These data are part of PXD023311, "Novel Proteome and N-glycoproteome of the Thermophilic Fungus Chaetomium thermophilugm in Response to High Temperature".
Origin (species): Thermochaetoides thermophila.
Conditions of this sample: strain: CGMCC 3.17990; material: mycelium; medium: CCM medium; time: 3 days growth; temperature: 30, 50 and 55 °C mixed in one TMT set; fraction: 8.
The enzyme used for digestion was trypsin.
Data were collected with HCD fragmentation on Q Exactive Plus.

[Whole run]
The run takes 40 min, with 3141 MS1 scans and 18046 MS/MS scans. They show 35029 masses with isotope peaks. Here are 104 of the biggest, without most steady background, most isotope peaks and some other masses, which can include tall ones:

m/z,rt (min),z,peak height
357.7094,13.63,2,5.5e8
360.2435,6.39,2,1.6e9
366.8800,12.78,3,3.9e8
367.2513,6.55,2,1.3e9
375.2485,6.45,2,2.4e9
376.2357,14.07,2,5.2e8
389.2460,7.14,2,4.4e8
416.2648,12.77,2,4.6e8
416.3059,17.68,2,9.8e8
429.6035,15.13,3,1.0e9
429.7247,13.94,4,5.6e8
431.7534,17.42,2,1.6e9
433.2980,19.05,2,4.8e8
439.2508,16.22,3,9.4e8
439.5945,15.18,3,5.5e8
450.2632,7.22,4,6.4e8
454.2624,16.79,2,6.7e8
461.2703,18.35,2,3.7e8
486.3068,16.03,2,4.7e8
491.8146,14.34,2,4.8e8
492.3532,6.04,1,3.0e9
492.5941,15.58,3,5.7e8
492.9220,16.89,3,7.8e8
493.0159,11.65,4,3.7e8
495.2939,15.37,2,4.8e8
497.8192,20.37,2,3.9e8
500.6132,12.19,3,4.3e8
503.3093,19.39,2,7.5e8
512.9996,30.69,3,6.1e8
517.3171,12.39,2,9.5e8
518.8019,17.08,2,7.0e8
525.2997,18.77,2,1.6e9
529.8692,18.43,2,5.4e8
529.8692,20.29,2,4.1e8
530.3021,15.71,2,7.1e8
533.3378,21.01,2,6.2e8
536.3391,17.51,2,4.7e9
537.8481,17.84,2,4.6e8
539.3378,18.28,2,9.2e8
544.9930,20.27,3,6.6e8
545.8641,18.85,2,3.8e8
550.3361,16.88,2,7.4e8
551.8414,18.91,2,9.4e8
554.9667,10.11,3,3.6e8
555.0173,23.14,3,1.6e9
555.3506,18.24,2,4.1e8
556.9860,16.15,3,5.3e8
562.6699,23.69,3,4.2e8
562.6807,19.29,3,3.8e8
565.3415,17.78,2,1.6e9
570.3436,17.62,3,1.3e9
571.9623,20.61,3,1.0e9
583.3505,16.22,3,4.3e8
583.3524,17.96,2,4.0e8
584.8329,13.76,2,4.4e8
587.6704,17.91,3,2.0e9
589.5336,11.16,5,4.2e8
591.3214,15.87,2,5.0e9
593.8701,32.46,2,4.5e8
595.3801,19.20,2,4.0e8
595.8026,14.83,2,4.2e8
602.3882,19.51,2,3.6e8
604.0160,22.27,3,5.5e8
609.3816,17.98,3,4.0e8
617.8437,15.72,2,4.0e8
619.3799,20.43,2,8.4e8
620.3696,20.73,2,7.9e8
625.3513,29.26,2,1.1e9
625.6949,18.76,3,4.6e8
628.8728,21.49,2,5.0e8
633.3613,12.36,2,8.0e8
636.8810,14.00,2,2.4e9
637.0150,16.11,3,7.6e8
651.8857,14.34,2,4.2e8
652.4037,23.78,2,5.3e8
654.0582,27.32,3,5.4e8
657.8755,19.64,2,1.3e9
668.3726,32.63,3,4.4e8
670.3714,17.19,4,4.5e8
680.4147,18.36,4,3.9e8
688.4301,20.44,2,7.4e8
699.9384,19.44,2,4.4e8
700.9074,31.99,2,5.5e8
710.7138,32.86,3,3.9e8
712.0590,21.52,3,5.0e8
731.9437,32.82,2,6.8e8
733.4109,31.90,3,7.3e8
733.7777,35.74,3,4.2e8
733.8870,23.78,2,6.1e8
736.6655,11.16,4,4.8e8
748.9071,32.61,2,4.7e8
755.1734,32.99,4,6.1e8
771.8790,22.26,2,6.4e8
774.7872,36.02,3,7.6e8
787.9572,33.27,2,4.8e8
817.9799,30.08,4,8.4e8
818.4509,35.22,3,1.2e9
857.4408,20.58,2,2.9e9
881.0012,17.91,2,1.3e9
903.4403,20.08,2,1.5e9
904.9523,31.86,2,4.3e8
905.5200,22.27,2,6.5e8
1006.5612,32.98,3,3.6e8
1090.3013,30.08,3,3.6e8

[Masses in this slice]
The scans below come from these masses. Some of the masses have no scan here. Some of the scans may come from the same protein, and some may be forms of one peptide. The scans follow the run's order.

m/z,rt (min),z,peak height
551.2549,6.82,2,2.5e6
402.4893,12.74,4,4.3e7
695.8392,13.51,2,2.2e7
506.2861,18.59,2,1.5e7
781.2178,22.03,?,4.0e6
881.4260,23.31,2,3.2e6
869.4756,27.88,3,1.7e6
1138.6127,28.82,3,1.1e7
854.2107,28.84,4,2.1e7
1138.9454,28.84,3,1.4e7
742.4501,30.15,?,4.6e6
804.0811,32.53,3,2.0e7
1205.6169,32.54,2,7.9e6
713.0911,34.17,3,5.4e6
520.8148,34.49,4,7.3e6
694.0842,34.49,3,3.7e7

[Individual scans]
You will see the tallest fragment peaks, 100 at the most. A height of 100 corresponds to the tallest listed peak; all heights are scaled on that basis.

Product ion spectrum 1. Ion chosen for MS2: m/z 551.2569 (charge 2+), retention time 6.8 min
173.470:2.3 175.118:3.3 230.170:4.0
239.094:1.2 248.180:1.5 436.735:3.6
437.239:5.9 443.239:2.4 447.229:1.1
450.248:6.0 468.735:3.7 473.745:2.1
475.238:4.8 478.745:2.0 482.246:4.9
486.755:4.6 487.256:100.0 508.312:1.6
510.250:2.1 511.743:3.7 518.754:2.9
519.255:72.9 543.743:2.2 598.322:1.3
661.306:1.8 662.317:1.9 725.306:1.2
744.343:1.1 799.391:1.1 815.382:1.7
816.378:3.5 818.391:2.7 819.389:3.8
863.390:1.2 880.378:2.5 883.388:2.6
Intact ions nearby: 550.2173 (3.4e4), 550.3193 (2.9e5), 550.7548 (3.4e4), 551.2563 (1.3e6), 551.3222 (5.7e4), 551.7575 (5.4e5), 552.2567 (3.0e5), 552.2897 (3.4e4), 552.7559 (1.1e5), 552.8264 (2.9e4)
Candidates:
  [TMT6plex]-M[Oxidation]MM[Oxidation]ASNR (55%)
  [TMT6plex]-M[Oxidation]M[Oxidation]MASNR (35%)
The peaks do not settle the modification site.
Protein: Translocon Sec61/SecY plug domain-containing protein (CTHT_0069570, G0SHC8, Chaetomium thermophilum)
Assigned peaks (first sequence): y1 175.12, cleaved tag 230.17, y4 447.23, precursor-CH4SO^2 519.26, y6-CH4SO 661.31, b4-CH4SO 662.32, y6 725.31, b6-CH4SO 863.39

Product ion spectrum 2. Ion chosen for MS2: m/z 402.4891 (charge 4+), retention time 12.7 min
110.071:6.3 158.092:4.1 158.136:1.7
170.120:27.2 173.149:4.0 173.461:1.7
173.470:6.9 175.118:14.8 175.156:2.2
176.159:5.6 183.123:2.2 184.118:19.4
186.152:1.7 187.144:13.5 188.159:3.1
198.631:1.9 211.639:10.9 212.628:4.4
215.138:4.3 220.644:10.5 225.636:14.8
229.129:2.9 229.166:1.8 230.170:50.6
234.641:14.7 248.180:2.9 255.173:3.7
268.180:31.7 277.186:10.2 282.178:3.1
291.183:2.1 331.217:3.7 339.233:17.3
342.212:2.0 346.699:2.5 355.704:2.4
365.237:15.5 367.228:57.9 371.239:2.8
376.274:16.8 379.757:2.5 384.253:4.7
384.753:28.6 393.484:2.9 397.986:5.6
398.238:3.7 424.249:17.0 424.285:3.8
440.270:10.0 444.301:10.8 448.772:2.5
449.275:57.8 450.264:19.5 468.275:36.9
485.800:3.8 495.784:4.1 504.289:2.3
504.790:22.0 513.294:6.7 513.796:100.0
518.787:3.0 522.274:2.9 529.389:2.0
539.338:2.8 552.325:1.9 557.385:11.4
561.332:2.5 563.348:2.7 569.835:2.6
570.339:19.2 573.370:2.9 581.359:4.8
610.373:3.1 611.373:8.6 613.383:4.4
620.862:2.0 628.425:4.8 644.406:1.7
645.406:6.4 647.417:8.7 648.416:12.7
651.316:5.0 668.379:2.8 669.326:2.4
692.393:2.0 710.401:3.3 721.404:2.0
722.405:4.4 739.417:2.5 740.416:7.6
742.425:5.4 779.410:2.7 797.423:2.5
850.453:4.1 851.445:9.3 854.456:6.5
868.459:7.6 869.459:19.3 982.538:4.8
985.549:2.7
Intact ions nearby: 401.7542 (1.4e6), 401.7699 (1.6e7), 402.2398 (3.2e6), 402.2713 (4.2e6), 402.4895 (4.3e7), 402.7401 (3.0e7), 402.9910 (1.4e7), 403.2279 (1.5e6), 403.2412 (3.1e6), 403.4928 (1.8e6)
Candidates: unknown

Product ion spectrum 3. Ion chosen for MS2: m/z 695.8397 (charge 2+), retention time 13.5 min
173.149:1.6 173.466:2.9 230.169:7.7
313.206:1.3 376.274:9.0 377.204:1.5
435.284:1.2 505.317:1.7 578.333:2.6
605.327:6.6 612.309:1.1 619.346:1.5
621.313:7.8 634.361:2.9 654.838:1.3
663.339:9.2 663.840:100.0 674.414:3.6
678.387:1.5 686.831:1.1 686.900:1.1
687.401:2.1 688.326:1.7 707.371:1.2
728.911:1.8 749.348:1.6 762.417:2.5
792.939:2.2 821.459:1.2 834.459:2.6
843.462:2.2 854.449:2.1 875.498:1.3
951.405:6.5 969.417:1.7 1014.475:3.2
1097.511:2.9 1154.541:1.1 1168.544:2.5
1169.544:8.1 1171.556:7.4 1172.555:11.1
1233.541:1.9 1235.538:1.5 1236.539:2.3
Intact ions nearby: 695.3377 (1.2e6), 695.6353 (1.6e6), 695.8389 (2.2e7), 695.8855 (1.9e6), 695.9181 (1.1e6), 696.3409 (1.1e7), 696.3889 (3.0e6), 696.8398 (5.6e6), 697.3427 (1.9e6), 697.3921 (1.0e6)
Candidates:
  [TMT6plex]-M[Oxidation]C[Carbamidomethyl]FESDK[TMT6plex] (90%)
Protein: L-type lectin-like domain-containing protein (CTHT_0024750, G0S5M0, Chaetomium thermophilum)
Assigned peaks: cleaved tag 230.17, y1 376.27, b1 377.20, y3 578.33, precursor-CH4SO^2 663.84, precursor-H2O^2 686.83, y4 707.37, b4-CH4SO 749.35, y5 854.45, b6-CH4SO 951.41, y6 1014.48

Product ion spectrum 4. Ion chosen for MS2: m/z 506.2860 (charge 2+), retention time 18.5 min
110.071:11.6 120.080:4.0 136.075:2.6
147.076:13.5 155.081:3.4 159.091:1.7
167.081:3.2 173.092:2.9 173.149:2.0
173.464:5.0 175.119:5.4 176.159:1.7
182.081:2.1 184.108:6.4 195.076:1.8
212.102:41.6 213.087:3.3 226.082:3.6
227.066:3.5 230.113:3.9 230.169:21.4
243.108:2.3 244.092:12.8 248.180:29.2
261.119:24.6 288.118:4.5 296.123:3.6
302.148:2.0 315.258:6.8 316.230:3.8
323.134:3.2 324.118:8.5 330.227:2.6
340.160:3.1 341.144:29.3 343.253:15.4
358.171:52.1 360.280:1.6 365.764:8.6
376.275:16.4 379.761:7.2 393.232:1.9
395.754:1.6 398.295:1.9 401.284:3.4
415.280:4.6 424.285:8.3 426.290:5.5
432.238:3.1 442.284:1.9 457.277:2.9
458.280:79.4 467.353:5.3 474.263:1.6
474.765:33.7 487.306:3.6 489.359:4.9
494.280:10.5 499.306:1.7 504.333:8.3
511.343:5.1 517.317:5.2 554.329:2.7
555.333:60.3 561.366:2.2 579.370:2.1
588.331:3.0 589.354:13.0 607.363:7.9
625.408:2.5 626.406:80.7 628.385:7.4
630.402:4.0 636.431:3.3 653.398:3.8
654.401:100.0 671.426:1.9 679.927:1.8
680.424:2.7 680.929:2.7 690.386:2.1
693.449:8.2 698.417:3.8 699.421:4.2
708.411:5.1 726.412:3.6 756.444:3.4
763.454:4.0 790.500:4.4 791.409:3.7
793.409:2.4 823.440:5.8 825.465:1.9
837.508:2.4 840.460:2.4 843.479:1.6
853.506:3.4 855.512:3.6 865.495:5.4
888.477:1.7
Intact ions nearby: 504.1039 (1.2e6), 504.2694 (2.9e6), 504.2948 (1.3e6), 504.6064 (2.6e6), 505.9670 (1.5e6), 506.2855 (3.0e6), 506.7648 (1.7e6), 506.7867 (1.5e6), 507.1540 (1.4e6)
Candidates:
  [TMT6plex]-LDPVPNQ (99%)
Protein: Chorismate mutase (CTHT_0034520, G0S6D4, Chaetomium thermophilum)
Assigned peaks: y1 147.08, internal PN-CO 184.11, internal PN 212.10, internal DP 213.09, cleaved tag 230.17, y2-H2O 243.11, y2-NH3 244.09, y2 261.12, a1 315.26, y3-H2O 340.16, y3-NH3 341.14, b1 343.25, y3 358.17, b2 458.28, b3 555.33, a4 626.41, b4 654.40, b6 865.50

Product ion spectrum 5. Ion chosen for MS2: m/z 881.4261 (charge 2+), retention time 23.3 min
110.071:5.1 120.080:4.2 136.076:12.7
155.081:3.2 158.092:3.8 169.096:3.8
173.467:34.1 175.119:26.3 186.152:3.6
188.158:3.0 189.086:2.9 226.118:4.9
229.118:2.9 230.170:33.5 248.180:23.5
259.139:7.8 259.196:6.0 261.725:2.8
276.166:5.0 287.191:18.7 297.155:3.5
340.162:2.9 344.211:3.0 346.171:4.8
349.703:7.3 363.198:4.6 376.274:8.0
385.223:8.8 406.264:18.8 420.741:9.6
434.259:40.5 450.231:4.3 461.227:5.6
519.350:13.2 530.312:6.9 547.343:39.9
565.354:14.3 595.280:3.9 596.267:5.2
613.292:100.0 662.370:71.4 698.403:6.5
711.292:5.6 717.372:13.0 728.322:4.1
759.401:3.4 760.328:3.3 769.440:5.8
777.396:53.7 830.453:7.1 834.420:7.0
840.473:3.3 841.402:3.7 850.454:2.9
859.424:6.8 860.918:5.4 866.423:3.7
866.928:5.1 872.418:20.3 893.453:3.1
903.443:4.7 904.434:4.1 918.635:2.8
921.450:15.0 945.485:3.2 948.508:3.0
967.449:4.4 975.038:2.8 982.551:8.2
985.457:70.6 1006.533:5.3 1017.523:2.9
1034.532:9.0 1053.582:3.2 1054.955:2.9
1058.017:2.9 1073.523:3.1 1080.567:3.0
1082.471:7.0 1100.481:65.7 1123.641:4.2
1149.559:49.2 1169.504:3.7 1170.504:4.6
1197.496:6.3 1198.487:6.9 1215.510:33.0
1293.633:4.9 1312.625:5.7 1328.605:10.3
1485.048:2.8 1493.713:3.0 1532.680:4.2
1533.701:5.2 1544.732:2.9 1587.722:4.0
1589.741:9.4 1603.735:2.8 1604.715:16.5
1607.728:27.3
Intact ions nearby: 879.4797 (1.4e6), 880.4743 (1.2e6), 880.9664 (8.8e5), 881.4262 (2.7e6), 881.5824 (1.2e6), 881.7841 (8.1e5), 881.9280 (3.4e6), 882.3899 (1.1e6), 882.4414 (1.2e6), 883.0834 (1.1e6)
Candidates:
  [TMT6plex]-GFLN[Deamidated]DGSIDYSSTR (99%)
Protein: L-type lectin-like domain-containing protein (CTHT_0024750, G0S5M0, Chaetomium thermophilum)
Assigned peaks: immonium F 120.08, immonium Y 136.08, y1-NH3 158.09, y1 175.12, internal ST 189.09, internal LN[Deamidated] 229.12, cleaved tag 230.17, y2-NH3 259.14, a1 259.20, y2 276.17, b1 287.19, y3-NH3 346.17, y3 363.20, a2 406.26, b2 434.26, y4 450.23, a3 519.35, b3 547.34, y5-H2O 595.28, y5-NH3 596.27, y5 613.29, b4 662.37, y6-NH3 711.29, y6 728.32, b5 777.40, b6 834.42, y7 841.40, precursor-H2O^2 872.42, a7 893.45, b7-H2O 903.44, b7 921.45, y9-H2O 967.45, y9 985.46, a8 1006.53, b8 1034.53, y10-H2O 1082.47, y10 1100.48, b9 1149.56, y11-H2O 1197.50, y11-NH3 1198.49, y11 1215.51, b10 1312.63, y12 1328.61, b13 1587.72

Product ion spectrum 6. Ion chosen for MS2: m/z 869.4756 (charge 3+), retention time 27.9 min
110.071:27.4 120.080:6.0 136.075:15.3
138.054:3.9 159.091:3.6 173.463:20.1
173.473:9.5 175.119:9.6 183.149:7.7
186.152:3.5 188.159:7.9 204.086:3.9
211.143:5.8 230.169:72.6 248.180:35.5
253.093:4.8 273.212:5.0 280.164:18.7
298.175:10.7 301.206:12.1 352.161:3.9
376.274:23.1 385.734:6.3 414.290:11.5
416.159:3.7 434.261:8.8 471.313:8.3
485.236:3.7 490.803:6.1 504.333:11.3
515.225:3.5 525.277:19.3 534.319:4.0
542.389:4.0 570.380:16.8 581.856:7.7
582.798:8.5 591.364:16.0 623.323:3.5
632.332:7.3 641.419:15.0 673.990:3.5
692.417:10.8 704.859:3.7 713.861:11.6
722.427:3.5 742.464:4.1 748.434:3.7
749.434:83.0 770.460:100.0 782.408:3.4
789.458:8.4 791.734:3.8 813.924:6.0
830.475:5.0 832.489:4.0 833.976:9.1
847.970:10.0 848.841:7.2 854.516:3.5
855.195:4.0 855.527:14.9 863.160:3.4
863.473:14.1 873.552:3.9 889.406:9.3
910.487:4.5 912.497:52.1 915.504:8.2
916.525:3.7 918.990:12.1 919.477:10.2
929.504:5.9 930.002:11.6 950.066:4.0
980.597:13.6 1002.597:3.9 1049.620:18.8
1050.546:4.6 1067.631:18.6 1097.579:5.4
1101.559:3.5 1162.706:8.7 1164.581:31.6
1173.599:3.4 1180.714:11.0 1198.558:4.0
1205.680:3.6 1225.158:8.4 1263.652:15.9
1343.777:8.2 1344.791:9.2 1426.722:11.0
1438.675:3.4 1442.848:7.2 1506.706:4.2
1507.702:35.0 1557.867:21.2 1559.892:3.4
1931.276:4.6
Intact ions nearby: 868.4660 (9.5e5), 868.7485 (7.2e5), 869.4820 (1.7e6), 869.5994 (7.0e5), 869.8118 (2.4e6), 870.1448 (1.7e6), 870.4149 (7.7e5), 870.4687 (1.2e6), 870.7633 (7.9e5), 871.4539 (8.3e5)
Candidates:
  [TMT6plex]-AIGVAEPLSIYVDHYGTSQK[TMT6plex] (99%)
Protein: S-adenosylmethionine synthase (CTHT_0009260, G0S098, Chaetomium thermophilum)
Assigned peaks: immonium H 110.07, immonium Y 136.08, internal PL-CO 183.15, internal PL 211.14, cleaved tag 230.17, internal DH 253.09, a1 273.21, internal PLS-H2O 280.16, internal PLS 298.18, b1 301.21, internal VDH 352.16, y1 376.27, b2 414.29, internal DHY 416.16, b3 471.31, y2 504.33, internal YVDH 515.23, y7^2 525.28, a4 542.39, b4 570.38, y8^2 582.80, y3 591.36, y9-H2O^2 623.32, y9^2 632.33, b5 641.42, y4 692.42, y10-H2O^2 704.86, y10^2 713.86, a6 742.46, y5 749.43, b6 770.46, y12^2 813.92, b14^2 847.97, precursor-H2O^3 863.47, y14-NH3^2 910.49, y6 912.50, y14^2 918.99, b15^2 929.50, b15^2+i 930.00, b8 980.60, b9-H2O 1049.62, b9 1067.63, b10-H2O 1162.71, y8 1164.58, b10 1180.71, y9 1263.65, b11 1343.78, b11+i 1344.79, y10 1426.72, b12 1442.85, b13 1557.87

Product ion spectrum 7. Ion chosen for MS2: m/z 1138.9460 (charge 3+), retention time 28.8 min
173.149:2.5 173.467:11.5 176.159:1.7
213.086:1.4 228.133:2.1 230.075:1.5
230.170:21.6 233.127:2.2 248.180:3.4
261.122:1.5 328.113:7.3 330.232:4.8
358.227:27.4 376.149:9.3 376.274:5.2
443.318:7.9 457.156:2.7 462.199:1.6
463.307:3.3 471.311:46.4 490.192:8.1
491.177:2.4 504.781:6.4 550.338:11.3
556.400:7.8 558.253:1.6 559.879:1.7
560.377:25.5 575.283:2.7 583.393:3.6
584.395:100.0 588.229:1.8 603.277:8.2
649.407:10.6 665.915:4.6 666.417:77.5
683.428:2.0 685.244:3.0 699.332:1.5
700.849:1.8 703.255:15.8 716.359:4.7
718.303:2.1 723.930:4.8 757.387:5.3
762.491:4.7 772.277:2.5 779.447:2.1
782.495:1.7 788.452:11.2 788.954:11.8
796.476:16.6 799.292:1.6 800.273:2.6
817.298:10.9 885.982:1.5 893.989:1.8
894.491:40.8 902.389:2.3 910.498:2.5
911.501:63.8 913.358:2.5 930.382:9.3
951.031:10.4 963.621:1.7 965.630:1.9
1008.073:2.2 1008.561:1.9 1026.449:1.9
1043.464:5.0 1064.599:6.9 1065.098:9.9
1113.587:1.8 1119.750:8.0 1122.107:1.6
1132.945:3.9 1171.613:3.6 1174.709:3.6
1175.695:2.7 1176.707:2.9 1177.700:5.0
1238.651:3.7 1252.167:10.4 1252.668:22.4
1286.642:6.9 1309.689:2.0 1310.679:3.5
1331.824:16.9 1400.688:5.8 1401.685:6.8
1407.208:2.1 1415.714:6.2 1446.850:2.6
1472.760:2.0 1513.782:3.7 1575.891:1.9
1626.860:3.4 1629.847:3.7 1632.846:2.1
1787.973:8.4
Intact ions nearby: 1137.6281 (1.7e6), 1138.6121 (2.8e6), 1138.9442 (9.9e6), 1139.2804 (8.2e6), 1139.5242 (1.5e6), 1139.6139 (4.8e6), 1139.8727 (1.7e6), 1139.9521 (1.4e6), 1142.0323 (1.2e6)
Candidates:
  [TMT6plex]-QIIPDDPYDNIIPDEDPDK[TMT6plex]IVSSK[TMT6plex] picked at isotope +1 (99%)
Protein: L-type lectin-like domain-containing protein (CTHT_0024750, G0S5M0, Chaetomium thermophilum)
Assigned peaks: internal PD 213.09, internal NI 228.13, internal DN 230.08, cleaved tag 230.17, internal PY-CO 233.13, internal PY 261.12, internal PDD 328.11, a1 330.23, b1 358.23, internal DPY 376.15, y1 376.27, a2 443.32, internal PDED 457.16, y2 463.31, b2 471.31, internal PYDN 490.19, internal DDPY 491.18, y3 550.34, a3 556.40, y6^2 560.38, b3 584.40, internal PDDPY 588.23, internal PYDNI 603.28, y4 649.41, y8^2 666.42, internal PDK[TMT6plex]I 683.43, internal PDDPYD 703.26, internal PYDNII 716.36, y9^2 723.93, y5 762.49, b5-NH3 779.45, internal PDK[TMT6plex]IV 782.50, y10^2 788.45, y10^2+i 788.95, b5 796.48, y12-NH3^2 885.98, y12^2 894.49, b6 911.50, y13^2 951.03, b7 1008.56, y15^2 1064.60, y15^2+i 1065.10, y16-NH3^2 1113.59, y6 1119.75, y16^2 1122.11, precursor-NH3^3 1132.95, b8 1171.61, y18^2 1252.17, y18^2+i 1252.67, b9 1286.64, y19^2 1309.69, y8 1331.82, b10 1400.69, b10+i 1401.69, y21-NH3^2 1407.21, y21^2 1415.71, y9 1446.85, b11 1513.78, y10 1575.89, b12 1626.86, y12 1787.97

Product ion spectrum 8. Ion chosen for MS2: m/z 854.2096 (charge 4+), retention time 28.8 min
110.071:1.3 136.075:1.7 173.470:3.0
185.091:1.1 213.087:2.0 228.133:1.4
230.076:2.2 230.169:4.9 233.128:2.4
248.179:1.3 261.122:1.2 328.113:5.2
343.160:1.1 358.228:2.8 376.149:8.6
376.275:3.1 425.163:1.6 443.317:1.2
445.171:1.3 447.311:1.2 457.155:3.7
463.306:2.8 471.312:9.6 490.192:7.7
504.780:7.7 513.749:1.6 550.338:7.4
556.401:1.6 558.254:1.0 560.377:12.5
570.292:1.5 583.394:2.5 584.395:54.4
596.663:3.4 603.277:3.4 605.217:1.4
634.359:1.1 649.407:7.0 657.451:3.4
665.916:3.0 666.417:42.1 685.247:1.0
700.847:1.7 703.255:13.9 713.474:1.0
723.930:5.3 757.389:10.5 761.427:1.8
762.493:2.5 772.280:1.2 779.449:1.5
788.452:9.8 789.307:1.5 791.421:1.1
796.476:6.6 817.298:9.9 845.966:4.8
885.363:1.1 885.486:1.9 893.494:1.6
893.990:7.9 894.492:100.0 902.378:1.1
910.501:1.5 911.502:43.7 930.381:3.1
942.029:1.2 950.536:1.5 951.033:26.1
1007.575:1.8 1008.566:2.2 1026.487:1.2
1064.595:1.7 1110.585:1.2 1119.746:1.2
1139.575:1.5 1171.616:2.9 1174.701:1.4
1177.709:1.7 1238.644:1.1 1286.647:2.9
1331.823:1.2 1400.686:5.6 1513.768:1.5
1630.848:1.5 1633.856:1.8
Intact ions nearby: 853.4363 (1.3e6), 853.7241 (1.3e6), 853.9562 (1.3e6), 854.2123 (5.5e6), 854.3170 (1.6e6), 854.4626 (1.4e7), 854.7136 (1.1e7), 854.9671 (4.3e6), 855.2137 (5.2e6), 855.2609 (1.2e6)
Candidates:
  [TMT6plex]-QIIPDDPYDNIIPDEDPDK[TMT6plex]IVSSK[TMT6plex] (99%)
Protein: L-type lectin-like domain-containing protein (CTHT_0024750, G0S5M0, Chaetomium thermophilum)
Assigned peaks: immonium Y 136.08, internal PD-CO 185.09, internal PD 213.09, internal NI 228.13, internal DN 230.08, cleaved tag 230.17, internal PY-CO 233.13, internal PY 261.12, internal PDD 328.11, internal DNI 343.16, b1 358.23, internal DPY 376.15, y1 376.28, internal PDDP 425.16, a2 443.32, internal PDED 457.16, y2 463.31, b2 471.31, internal PYDN 490.19, y3 550.34, a3 556.40, y6^2 560.38, b3 584.40, y12^3 596.66, internal PYDNI 603.28, y13^3 634.36, y4 649.41, internal K[TMT6plex]IVS 657.45, y8^2 666.42, internal PDDPYD 703.26, y9^2 723.93, y5 762.49, b5-NH3 779.45, y10^2 788.45, b5 796.48, y11^2 845.97, y12-H2O^2 885.49, b6-H2O 893.49, y12^2 894.49, b6 911.50, y13-H2O^2 942.03, y13^2 951.03, y14^2 1007.58, y15^2 1064.60, y6 1119.75, b8 1171.62, b9 1286.65, y8 1331.82, b10 1400.69, b11 1513.77

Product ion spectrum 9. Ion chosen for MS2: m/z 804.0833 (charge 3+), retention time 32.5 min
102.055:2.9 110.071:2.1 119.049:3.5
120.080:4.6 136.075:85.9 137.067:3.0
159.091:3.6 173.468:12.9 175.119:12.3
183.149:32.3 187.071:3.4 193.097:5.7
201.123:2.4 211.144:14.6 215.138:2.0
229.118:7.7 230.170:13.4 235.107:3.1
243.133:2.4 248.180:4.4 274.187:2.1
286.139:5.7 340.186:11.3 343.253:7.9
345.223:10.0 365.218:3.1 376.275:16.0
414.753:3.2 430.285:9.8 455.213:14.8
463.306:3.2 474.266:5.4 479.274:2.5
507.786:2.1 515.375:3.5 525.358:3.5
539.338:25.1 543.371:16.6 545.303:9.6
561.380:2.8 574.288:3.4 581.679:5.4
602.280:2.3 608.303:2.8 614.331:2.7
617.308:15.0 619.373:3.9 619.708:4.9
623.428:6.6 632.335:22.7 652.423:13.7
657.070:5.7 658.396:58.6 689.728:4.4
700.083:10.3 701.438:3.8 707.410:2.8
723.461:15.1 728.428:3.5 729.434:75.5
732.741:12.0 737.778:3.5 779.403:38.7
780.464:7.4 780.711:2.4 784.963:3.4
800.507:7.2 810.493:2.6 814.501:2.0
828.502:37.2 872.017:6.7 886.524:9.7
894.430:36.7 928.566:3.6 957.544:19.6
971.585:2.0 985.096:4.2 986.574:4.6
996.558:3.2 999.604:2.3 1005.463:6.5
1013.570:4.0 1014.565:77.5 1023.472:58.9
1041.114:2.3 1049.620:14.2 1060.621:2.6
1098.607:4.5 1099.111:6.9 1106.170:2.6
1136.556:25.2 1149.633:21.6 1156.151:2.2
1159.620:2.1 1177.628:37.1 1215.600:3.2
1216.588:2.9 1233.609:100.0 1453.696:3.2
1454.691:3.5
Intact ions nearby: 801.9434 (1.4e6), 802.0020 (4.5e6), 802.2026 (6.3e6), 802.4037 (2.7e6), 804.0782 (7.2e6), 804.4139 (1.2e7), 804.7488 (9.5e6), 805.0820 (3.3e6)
Candidates:
  [TMT6plex]-LSIN[Deamidated]AVEGYPLEDFSAEAVR (99%)
Protein: ATP synthase subunit delta, mitochondrial (CTHT_0024170, G0S5B0, Chaetomium thermophilum)
Assigned peaks: immonium E 102.06, immonium F 120.08, immonium Y 136.08, y1 175.12, internal PL-CO 183.15, internal N[Deamidated]A 187.07, internal SI 201.12, internal PL 211.14, internal LE-CO 215.14, internal IN[Deamidated] 229.12, cleaved tag 230.17, internal FS 235.11, internal LE 243.13, y2 274.19, internal N[Deamidated]AV 286.14, internal PLE 340.19, b1 343.25, y3 345.22, b2 430.29, internal PLED 455.21, y4 474.27, a3 515.38, b3-H2O 525.36, b3 543.37, y5 545.30, internal PLEDF 602.28, y11-H2O^2 608.30, y11^2 617.31, y6 632.34, b4 658.40, a5 701.44, b5 729.43, y7 779.40, a6 800.51, b6-H2O 810.49, b6 828.50, y8 894.43, b7 957.54, a8 986.57, b8-H2O 996.56, y9-H2O 1005.46, b8 1014.57, y9 1023.47, y10 1136.56, a9 1149.63, b9-H2O 1159.62, b9 1177.63, y11-H2O 1215.60, y11-NH3 1216.59, y11 1233.61, y13 1453.70, y13+i 1454.69

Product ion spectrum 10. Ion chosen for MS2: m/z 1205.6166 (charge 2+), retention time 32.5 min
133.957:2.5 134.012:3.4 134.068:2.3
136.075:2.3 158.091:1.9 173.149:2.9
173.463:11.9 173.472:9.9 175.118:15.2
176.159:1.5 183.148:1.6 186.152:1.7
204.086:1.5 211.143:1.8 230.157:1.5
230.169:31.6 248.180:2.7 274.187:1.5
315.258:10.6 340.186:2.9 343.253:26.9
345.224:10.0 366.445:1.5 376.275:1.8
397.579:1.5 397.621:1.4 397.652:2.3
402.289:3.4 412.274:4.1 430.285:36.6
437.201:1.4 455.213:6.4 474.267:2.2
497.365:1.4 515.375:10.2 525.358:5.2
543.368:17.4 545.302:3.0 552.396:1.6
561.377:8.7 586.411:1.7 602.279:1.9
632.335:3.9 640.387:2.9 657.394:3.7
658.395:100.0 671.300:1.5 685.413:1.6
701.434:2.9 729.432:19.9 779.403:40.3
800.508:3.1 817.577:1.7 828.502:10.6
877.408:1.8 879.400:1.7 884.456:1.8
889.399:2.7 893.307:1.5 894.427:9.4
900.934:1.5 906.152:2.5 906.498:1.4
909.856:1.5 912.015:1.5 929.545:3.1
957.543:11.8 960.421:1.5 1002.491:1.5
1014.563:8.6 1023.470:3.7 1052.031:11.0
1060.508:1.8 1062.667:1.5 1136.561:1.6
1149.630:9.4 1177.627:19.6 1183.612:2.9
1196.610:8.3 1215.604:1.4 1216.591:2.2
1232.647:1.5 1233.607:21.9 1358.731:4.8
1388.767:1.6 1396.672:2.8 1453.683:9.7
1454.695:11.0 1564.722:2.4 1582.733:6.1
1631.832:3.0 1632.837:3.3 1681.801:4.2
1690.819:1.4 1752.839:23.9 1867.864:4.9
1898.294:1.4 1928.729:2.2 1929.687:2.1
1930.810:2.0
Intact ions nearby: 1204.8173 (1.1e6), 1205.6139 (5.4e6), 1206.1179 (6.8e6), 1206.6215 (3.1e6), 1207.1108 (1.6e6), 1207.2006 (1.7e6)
The same neutral mass as scan 9, in a different charge state and at about the same time. The peaks in common include scan 9's y5, y6, y7, y8, y9, y10, y11 and y13.
Candidates:
  [TMT6plex]-LSIN[Deamidated]AVEGYPLEDFSAEAVR (99%)
Protein: ATP synthase subunit delta, mitochondrial (CTHT_0024170, G0S5B0, Chaetomium thermophilum)
Assigned peaks: immonium Y 136.08, y1-NH3 158.09, y1 175.12, internal PL-CO 183.15, internal PL 211.14, cleaved tag 230.17, y2 274.19, a1 315.26, internal PLE 340.19, b1 343.25, y3 345.22, a2 402.29, b2-H2O 412.27, b2 430.29, internal PLED 455.21, y4 474.27, a3 515.38, b3-H2O 525.36, b3 543.37, y5 545.30, internal PLEDF 602.28, y6 632.34, b4-H2O 640.39, b4 658.40, a5 701.43, b5 729.43, y7 779.40, a6 800.51, b6 828.50, y8-NH3 877.41, y8 894.43, a7 929.55, b7 957.54, b8 1014.56, y9 1023.47, y10 1136.56, a9 1149.63, b9 1177.63, precursor-H2O^2 1196.61, y11-H2O 1215.60, y11-NH3 1216.59, y11 1233.61, y12 1396.67, y13 1453.68, y13+i 1454.70, y14-H2O 1564.72, y14 1582.73, b13 1631.83, b13+i 1632.84, y15 1681.80, y16 1752.84, y17 1867.86

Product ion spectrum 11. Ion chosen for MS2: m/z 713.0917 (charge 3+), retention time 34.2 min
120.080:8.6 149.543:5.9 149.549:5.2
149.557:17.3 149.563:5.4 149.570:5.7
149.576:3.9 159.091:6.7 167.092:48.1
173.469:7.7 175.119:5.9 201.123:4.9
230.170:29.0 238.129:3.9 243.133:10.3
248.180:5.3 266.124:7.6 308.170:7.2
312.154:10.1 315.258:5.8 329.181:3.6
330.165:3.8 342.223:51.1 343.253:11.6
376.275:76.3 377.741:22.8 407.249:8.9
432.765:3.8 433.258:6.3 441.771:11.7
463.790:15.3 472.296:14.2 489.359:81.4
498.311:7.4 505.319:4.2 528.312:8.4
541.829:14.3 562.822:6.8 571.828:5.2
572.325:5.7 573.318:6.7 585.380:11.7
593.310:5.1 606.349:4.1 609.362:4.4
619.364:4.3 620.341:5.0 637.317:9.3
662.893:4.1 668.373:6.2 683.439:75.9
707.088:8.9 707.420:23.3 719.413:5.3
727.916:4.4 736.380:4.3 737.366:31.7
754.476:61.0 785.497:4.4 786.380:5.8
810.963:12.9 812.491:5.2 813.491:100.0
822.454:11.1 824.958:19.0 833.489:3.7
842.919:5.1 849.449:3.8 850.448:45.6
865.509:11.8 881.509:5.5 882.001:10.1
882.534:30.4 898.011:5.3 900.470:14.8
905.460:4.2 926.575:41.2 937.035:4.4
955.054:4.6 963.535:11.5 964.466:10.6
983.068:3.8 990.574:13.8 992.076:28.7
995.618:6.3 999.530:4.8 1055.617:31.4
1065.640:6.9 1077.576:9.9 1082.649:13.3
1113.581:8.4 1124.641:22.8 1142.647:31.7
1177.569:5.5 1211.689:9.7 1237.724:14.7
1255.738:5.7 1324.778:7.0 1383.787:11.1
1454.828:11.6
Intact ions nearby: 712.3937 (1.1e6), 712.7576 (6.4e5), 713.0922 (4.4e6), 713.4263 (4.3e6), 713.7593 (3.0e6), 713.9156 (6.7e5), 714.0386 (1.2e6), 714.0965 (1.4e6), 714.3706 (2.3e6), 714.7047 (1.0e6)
Candidates:
  [TMT6plex]-IELEVLESLQAH[Carbamidomethyl]LK[TMT6plex] (90%)
Protein: ATP synthase subunit delta, mitochondrial (CTHT_0024170, G0S5B0, Chaetomium thermophilum)
Assigned peaks: internal SL 201.12, cleaved tag 230.17, internal AH[Carbamidomethyl]-CO 238.13, internal EL 243.13, internal AH[Carbamidomethyl] 266.12, internal H[Carbamidomethyl]L 308.17, internal LES-H2O 312.15, a1 315.26, internal SLQ 329.18, internal LES 330.17, y3^2 342.22, b1 343.25, y1 376.28, y4^2 377.74, y5-NH3^2 433.26, y5^2 441.77, b2 472.30, y2 489.36, y6^2 498.31, y7^2 541.83, b3 585.38, y8^2 606.35, y9^2 662.89, y3 683.44, precursor-H2O^3 707.09, precursor-NH3^3 707.42, y4 754.48, a5 785.50, b5 813.49, b12^2 824.96, y12^2 833.49, y5-NH3 865.51, y5 882.53, y13^2 898.01, b6 926.58, y6 995.62, b7 1055.62, y7 1082.65, b8-H2O 1124.64, b8 1142.65, y8 1211.69, b9-H2O 1237.72, b9 1255.74, y9 1324.78, b10 1383.79, b11 1454.83

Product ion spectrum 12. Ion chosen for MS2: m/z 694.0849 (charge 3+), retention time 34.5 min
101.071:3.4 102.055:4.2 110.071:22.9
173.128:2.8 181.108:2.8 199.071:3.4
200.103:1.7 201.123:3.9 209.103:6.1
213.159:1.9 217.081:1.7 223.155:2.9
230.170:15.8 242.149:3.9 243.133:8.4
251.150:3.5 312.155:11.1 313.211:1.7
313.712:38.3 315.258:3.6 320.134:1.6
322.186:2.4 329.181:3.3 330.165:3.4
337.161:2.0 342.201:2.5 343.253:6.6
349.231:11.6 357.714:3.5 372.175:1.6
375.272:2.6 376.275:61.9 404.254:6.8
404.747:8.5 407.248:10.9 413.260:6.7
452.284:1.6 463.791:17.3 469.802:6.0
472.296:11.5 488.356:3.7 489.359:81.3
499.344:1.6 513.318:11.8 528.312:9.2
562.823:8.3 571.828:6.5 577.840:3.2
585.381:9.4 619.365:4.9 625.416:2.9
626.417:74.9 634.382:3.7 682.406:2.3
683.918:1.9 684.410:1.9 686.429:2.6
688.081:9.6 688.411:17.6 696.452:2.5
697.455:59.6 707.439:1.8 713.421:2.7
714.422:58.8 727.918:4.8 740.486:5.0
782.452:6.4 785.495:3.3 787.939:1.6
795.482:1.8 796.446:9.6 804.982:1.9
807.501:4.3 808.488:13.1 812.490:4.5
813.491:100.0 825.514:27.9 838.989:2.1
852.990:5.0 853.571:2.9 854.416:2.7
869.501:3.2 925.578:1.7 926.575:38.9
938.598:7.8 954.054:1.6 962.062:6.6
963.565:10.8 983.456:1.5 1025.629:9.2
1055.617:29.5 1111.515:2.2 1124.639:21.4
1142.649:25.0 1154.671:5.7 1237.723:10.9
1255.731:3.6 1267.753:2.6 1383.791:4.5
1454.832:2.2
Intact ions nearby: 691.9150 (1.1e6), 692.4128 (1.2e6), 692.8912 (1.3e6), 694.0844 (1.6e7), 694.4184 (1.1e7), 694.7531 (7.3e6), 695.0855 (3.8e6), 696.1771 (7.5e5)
Relative to scan 11, the neutral mass is about 57.02 Da lighter. The peaks in common include scan 11's b6, b7, b8, b9, b10, b11, y1 and y2. Moved by the same mass, divided by the ion's charge: that scan's b12^2 to 796.45, y3 to 626.42, y3^2 to 313.71, y4 to 697.46, y4^2 to 349.23.
Candidates:
  [TMT6plex]-IELEVLESLQAHLK[TMT6plex] (99%)
Protein: ATP synthase subunit delta, mitochondrial (CTHT_0024170, G0S5B0, Chaetomium thermophilum)
Assigned peaks: immonium Q 101.07, immonium E 102.06, immonium H 110.07, internal SL-CO 173.13, internal AH-CO 181.11, internal ES-H2O 199.07, internal QA 200.10, internal SL 201.12, internal AH 209.10, internal VL 213.16, internal ES 217.08, internal HL-CO 223.16, cleaved tag 230.17, internal LQ 242.15, internal EL 243.13, internal HL 251.15, internal LES-H2O 312.16, y3^2 313.71, a1 315.26, internal AHL 322.19, internal SLQ 329.18, internal LES 330.17, internal QAH 337.16, internal LEV 342.20, b1 343.25, y4^2 349.23, internal ELE 372.18, y1 376.28, y5-NH3^2 404.75, y5^2 413.26, y6^2 469.80, b2 472.30, y2 489.36, y7^2 513.32, y8^2 577.84, b3 585.38, y3 626.42, y9^2 634.38, y10^2 683.92, a4 686.43, precursor-H2O^3 688.08, precursor-NH3^3 688.41, y4 697.46, b4 714.42, a5 785.50, b12-NH3^2 787.94, b5-H2O 795.48, b12^2 796.45, y12^2 804.98, y5-NH3 808.49, b5 813.49, y5 825.51, b13^2 852.99, y13^2 869.50, b6 926.58, y6 938.60, y7 1025.63, b7 1055.62, b8-H2O 1124.64, b8 1142.65, y8 1154.67, b9-H2O 1237.72, b9 1255.73, y9 1267.75, b10 1383.79, b11 1454.83

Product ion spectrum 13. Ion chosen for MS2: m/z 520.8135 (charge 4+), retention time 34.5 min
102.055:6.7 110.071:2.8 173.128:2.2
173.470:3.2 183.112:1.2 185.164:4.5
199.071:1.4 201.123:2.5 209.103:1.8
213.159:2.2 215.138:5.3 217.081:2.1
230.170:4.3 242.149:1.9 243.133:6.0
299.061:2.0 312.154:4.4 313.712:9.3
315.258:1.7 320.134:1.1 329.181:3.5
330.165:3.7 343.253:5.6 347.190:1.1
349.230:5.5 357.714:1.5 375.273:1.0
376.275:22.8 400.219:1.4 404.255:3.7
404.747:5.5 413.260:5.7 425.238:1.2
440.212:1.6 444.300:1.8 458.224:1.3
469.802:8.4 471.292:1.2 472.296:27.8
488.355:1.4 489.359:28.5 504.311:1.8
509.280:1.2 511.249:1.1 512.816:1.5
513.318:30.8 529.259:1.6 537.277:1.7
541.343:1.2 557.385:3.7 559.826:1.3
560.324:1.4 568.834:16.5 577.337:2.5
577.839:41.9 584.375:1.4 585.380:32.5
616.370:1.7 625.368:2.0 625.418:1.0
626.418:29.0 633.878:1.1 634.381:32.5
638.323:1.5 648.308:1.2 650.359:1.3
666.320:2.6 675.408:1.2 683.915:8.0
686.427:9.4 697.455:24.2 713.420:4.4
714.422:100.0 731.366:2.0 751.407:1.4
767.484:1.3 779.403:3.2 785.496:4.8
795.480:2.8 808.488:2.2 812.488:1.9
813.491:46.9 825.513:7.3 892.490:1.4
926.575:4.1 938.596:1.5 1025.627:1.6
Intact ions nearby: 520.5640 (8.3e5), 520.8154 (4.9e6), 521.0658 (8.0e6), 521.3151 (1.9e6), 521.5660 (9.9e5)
Same neutral mass as scan 12, at another charge and at about the same time. Shared peaks include that scan's y5^2, y6, y6^2, y7, y7^2, y8^2, y9^2 and y10^2.
Candidates:
  [TMT6plex]-IELEVLESLQAHLK[TMT6plex] (99%)
Protein: ATP synthase subunit delta, mitochondrial (CTHT_0024170, G0S5B0, Chaetomium thermophilum)
Assigned peaks: immonium E 102.06, immonium H 110.07, internal SL-CO 173.13, internal SL-H2O 183.11, internal VL-CO 185.16, internal ES-H2O 199.07, internal SL 201.12, internal AH 209.10, internal VL 213.16, internal EL-CO 215.14, internal ES 217.08, cleaved tag 230.17, internal LQ 242.15, internal EL 243.13, internal LES-H2O 312.15, y3^2 313.71, a1 315.26, internal SLQ 329.18, internal LES 330.17, b1 343.25, y4^2 349.23, y1 376.28, internal SLQA 400.22, y5-NH3^2 404.75, y5^2 413.26, a2 444.30, internal ESLQ 458.22, y6^2 469.80, b2 472.30, y2 489.36, y7-H2O^2 504.31, y7^2 513.32, a3 557.39, y8-H2O^2 568.83, y8^2 577.84, b3 585.38, y3 626.42, y9^2 634.38, y10-NH3^2 675.41, y10^2 683.92, a4 686.43, y4 697.46, b4 714.42, a5 785.50, b5-H2O 795.48, y5-NH3 808.49, b5 813.49, y5 825.51, b6 926.58, y6 938.60, y7 1025.63

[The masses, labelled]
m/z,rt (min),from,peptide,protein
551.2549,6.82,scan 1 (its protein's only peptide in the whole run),[TMT6plex]-M[Oxidation]MM[Oxidation]ASNR (site uncertain),Translocon Sec61/SecY plug domain-containing protein (G0SHC8) (rests on one peptide)
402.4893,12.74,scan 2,unknown,-
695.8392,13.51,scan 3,[TMT6plex]-M[Oxidation]C[Carbamidomethyl]FESDK[TMT6plex],L-type lectin-like domain-containing protein (G0S5M0)
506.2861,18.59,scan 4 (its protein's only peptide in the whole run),[TMT6plex]-LDPVPNQ,Chorismate mutase (G0S6D4) (rests on one peptide)
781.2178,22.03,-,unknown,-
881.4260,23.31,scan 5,[TMT6plex]-GFLN[Deamidated]DGSIDYSSTR,L-type lectin-like domain-containing protein (G0S5M0)
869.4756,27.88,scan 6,[TMT6plex]-AIGVAEPLSIYVDHYGTSQK[TMT6plex],S-adenosylmethionine synthase (G0S098)
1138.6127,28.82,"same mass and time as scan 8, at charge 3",[TMT6plex]-QIIPDDPYDNIIPDEDPDK[TMT6plex]IVSSK[TMT6plex],L-type lectin-like domain-containing protein (G0S5M0)
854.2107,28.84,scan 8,[TMT6plex]-QIIPDDPYDNIIPDEDPDK[TMT6plex]IVSSK[TMT6plex],L-type lectin-like domain-containing protein (G0S5M0)
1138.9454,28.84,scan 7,[TMT6plex]-QIIPDDPYDNIIPDEDPDK[TMT6plex]IVSSK[TMT6plex] picked at isotope +1,L-type lectin-like domain-containing protein (G0S5M0)
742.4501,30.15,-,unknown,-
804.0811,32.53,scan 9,[TMT6plex]-LSIN[Deamidated]AVEGYPLEDFSAEAVR,"ATP synthase subunit delta, mitochondrial (G0S5B0)"
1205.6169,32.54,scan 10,[TMT6plex]-LSIN[Deamidated]AVEGYPLEDFSAEAVR,"ATP synthase subunit delta, mitochondrial (G0S5B0)"
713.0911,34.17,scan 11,[TMT6plex]-IELEVLESLQAH[Carbamidomethyl]LK[TMT6plex],"ATP synthase subunit delta, mitochondrial (G0S5B0)"
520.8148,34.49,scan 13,[TMT6plex]-IELEVLESLQAHLK[TMT6plex],"ATP synthase subunit delta, mitochondrial (G0S5B0)"
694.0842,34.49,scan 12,[TMT6plex]-IELEVLESLQAHLK[TMT6plex],"ATP synthase subunit delta, mitochondrial (G0S5B0)"

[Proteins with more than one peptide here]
- Scans 3, 5, 7 and 8: 3 peptides of L-type lectin-like domain-containing protein (CTHT_0024750, G0S5M0, Chaetomium thermophilum). These scans cover residues 146-159, 199-205 and 282-305 of its 453 residues.
- Scans 9, 10, 11, 12 and 13: 2 peptides of ATP synthase subunit delta, mitochondrial (CTHT_0024170, G0S5B0, Chaetomium thermophilum). These scans cover residues 109-128 and 152-165 of its 165 residues.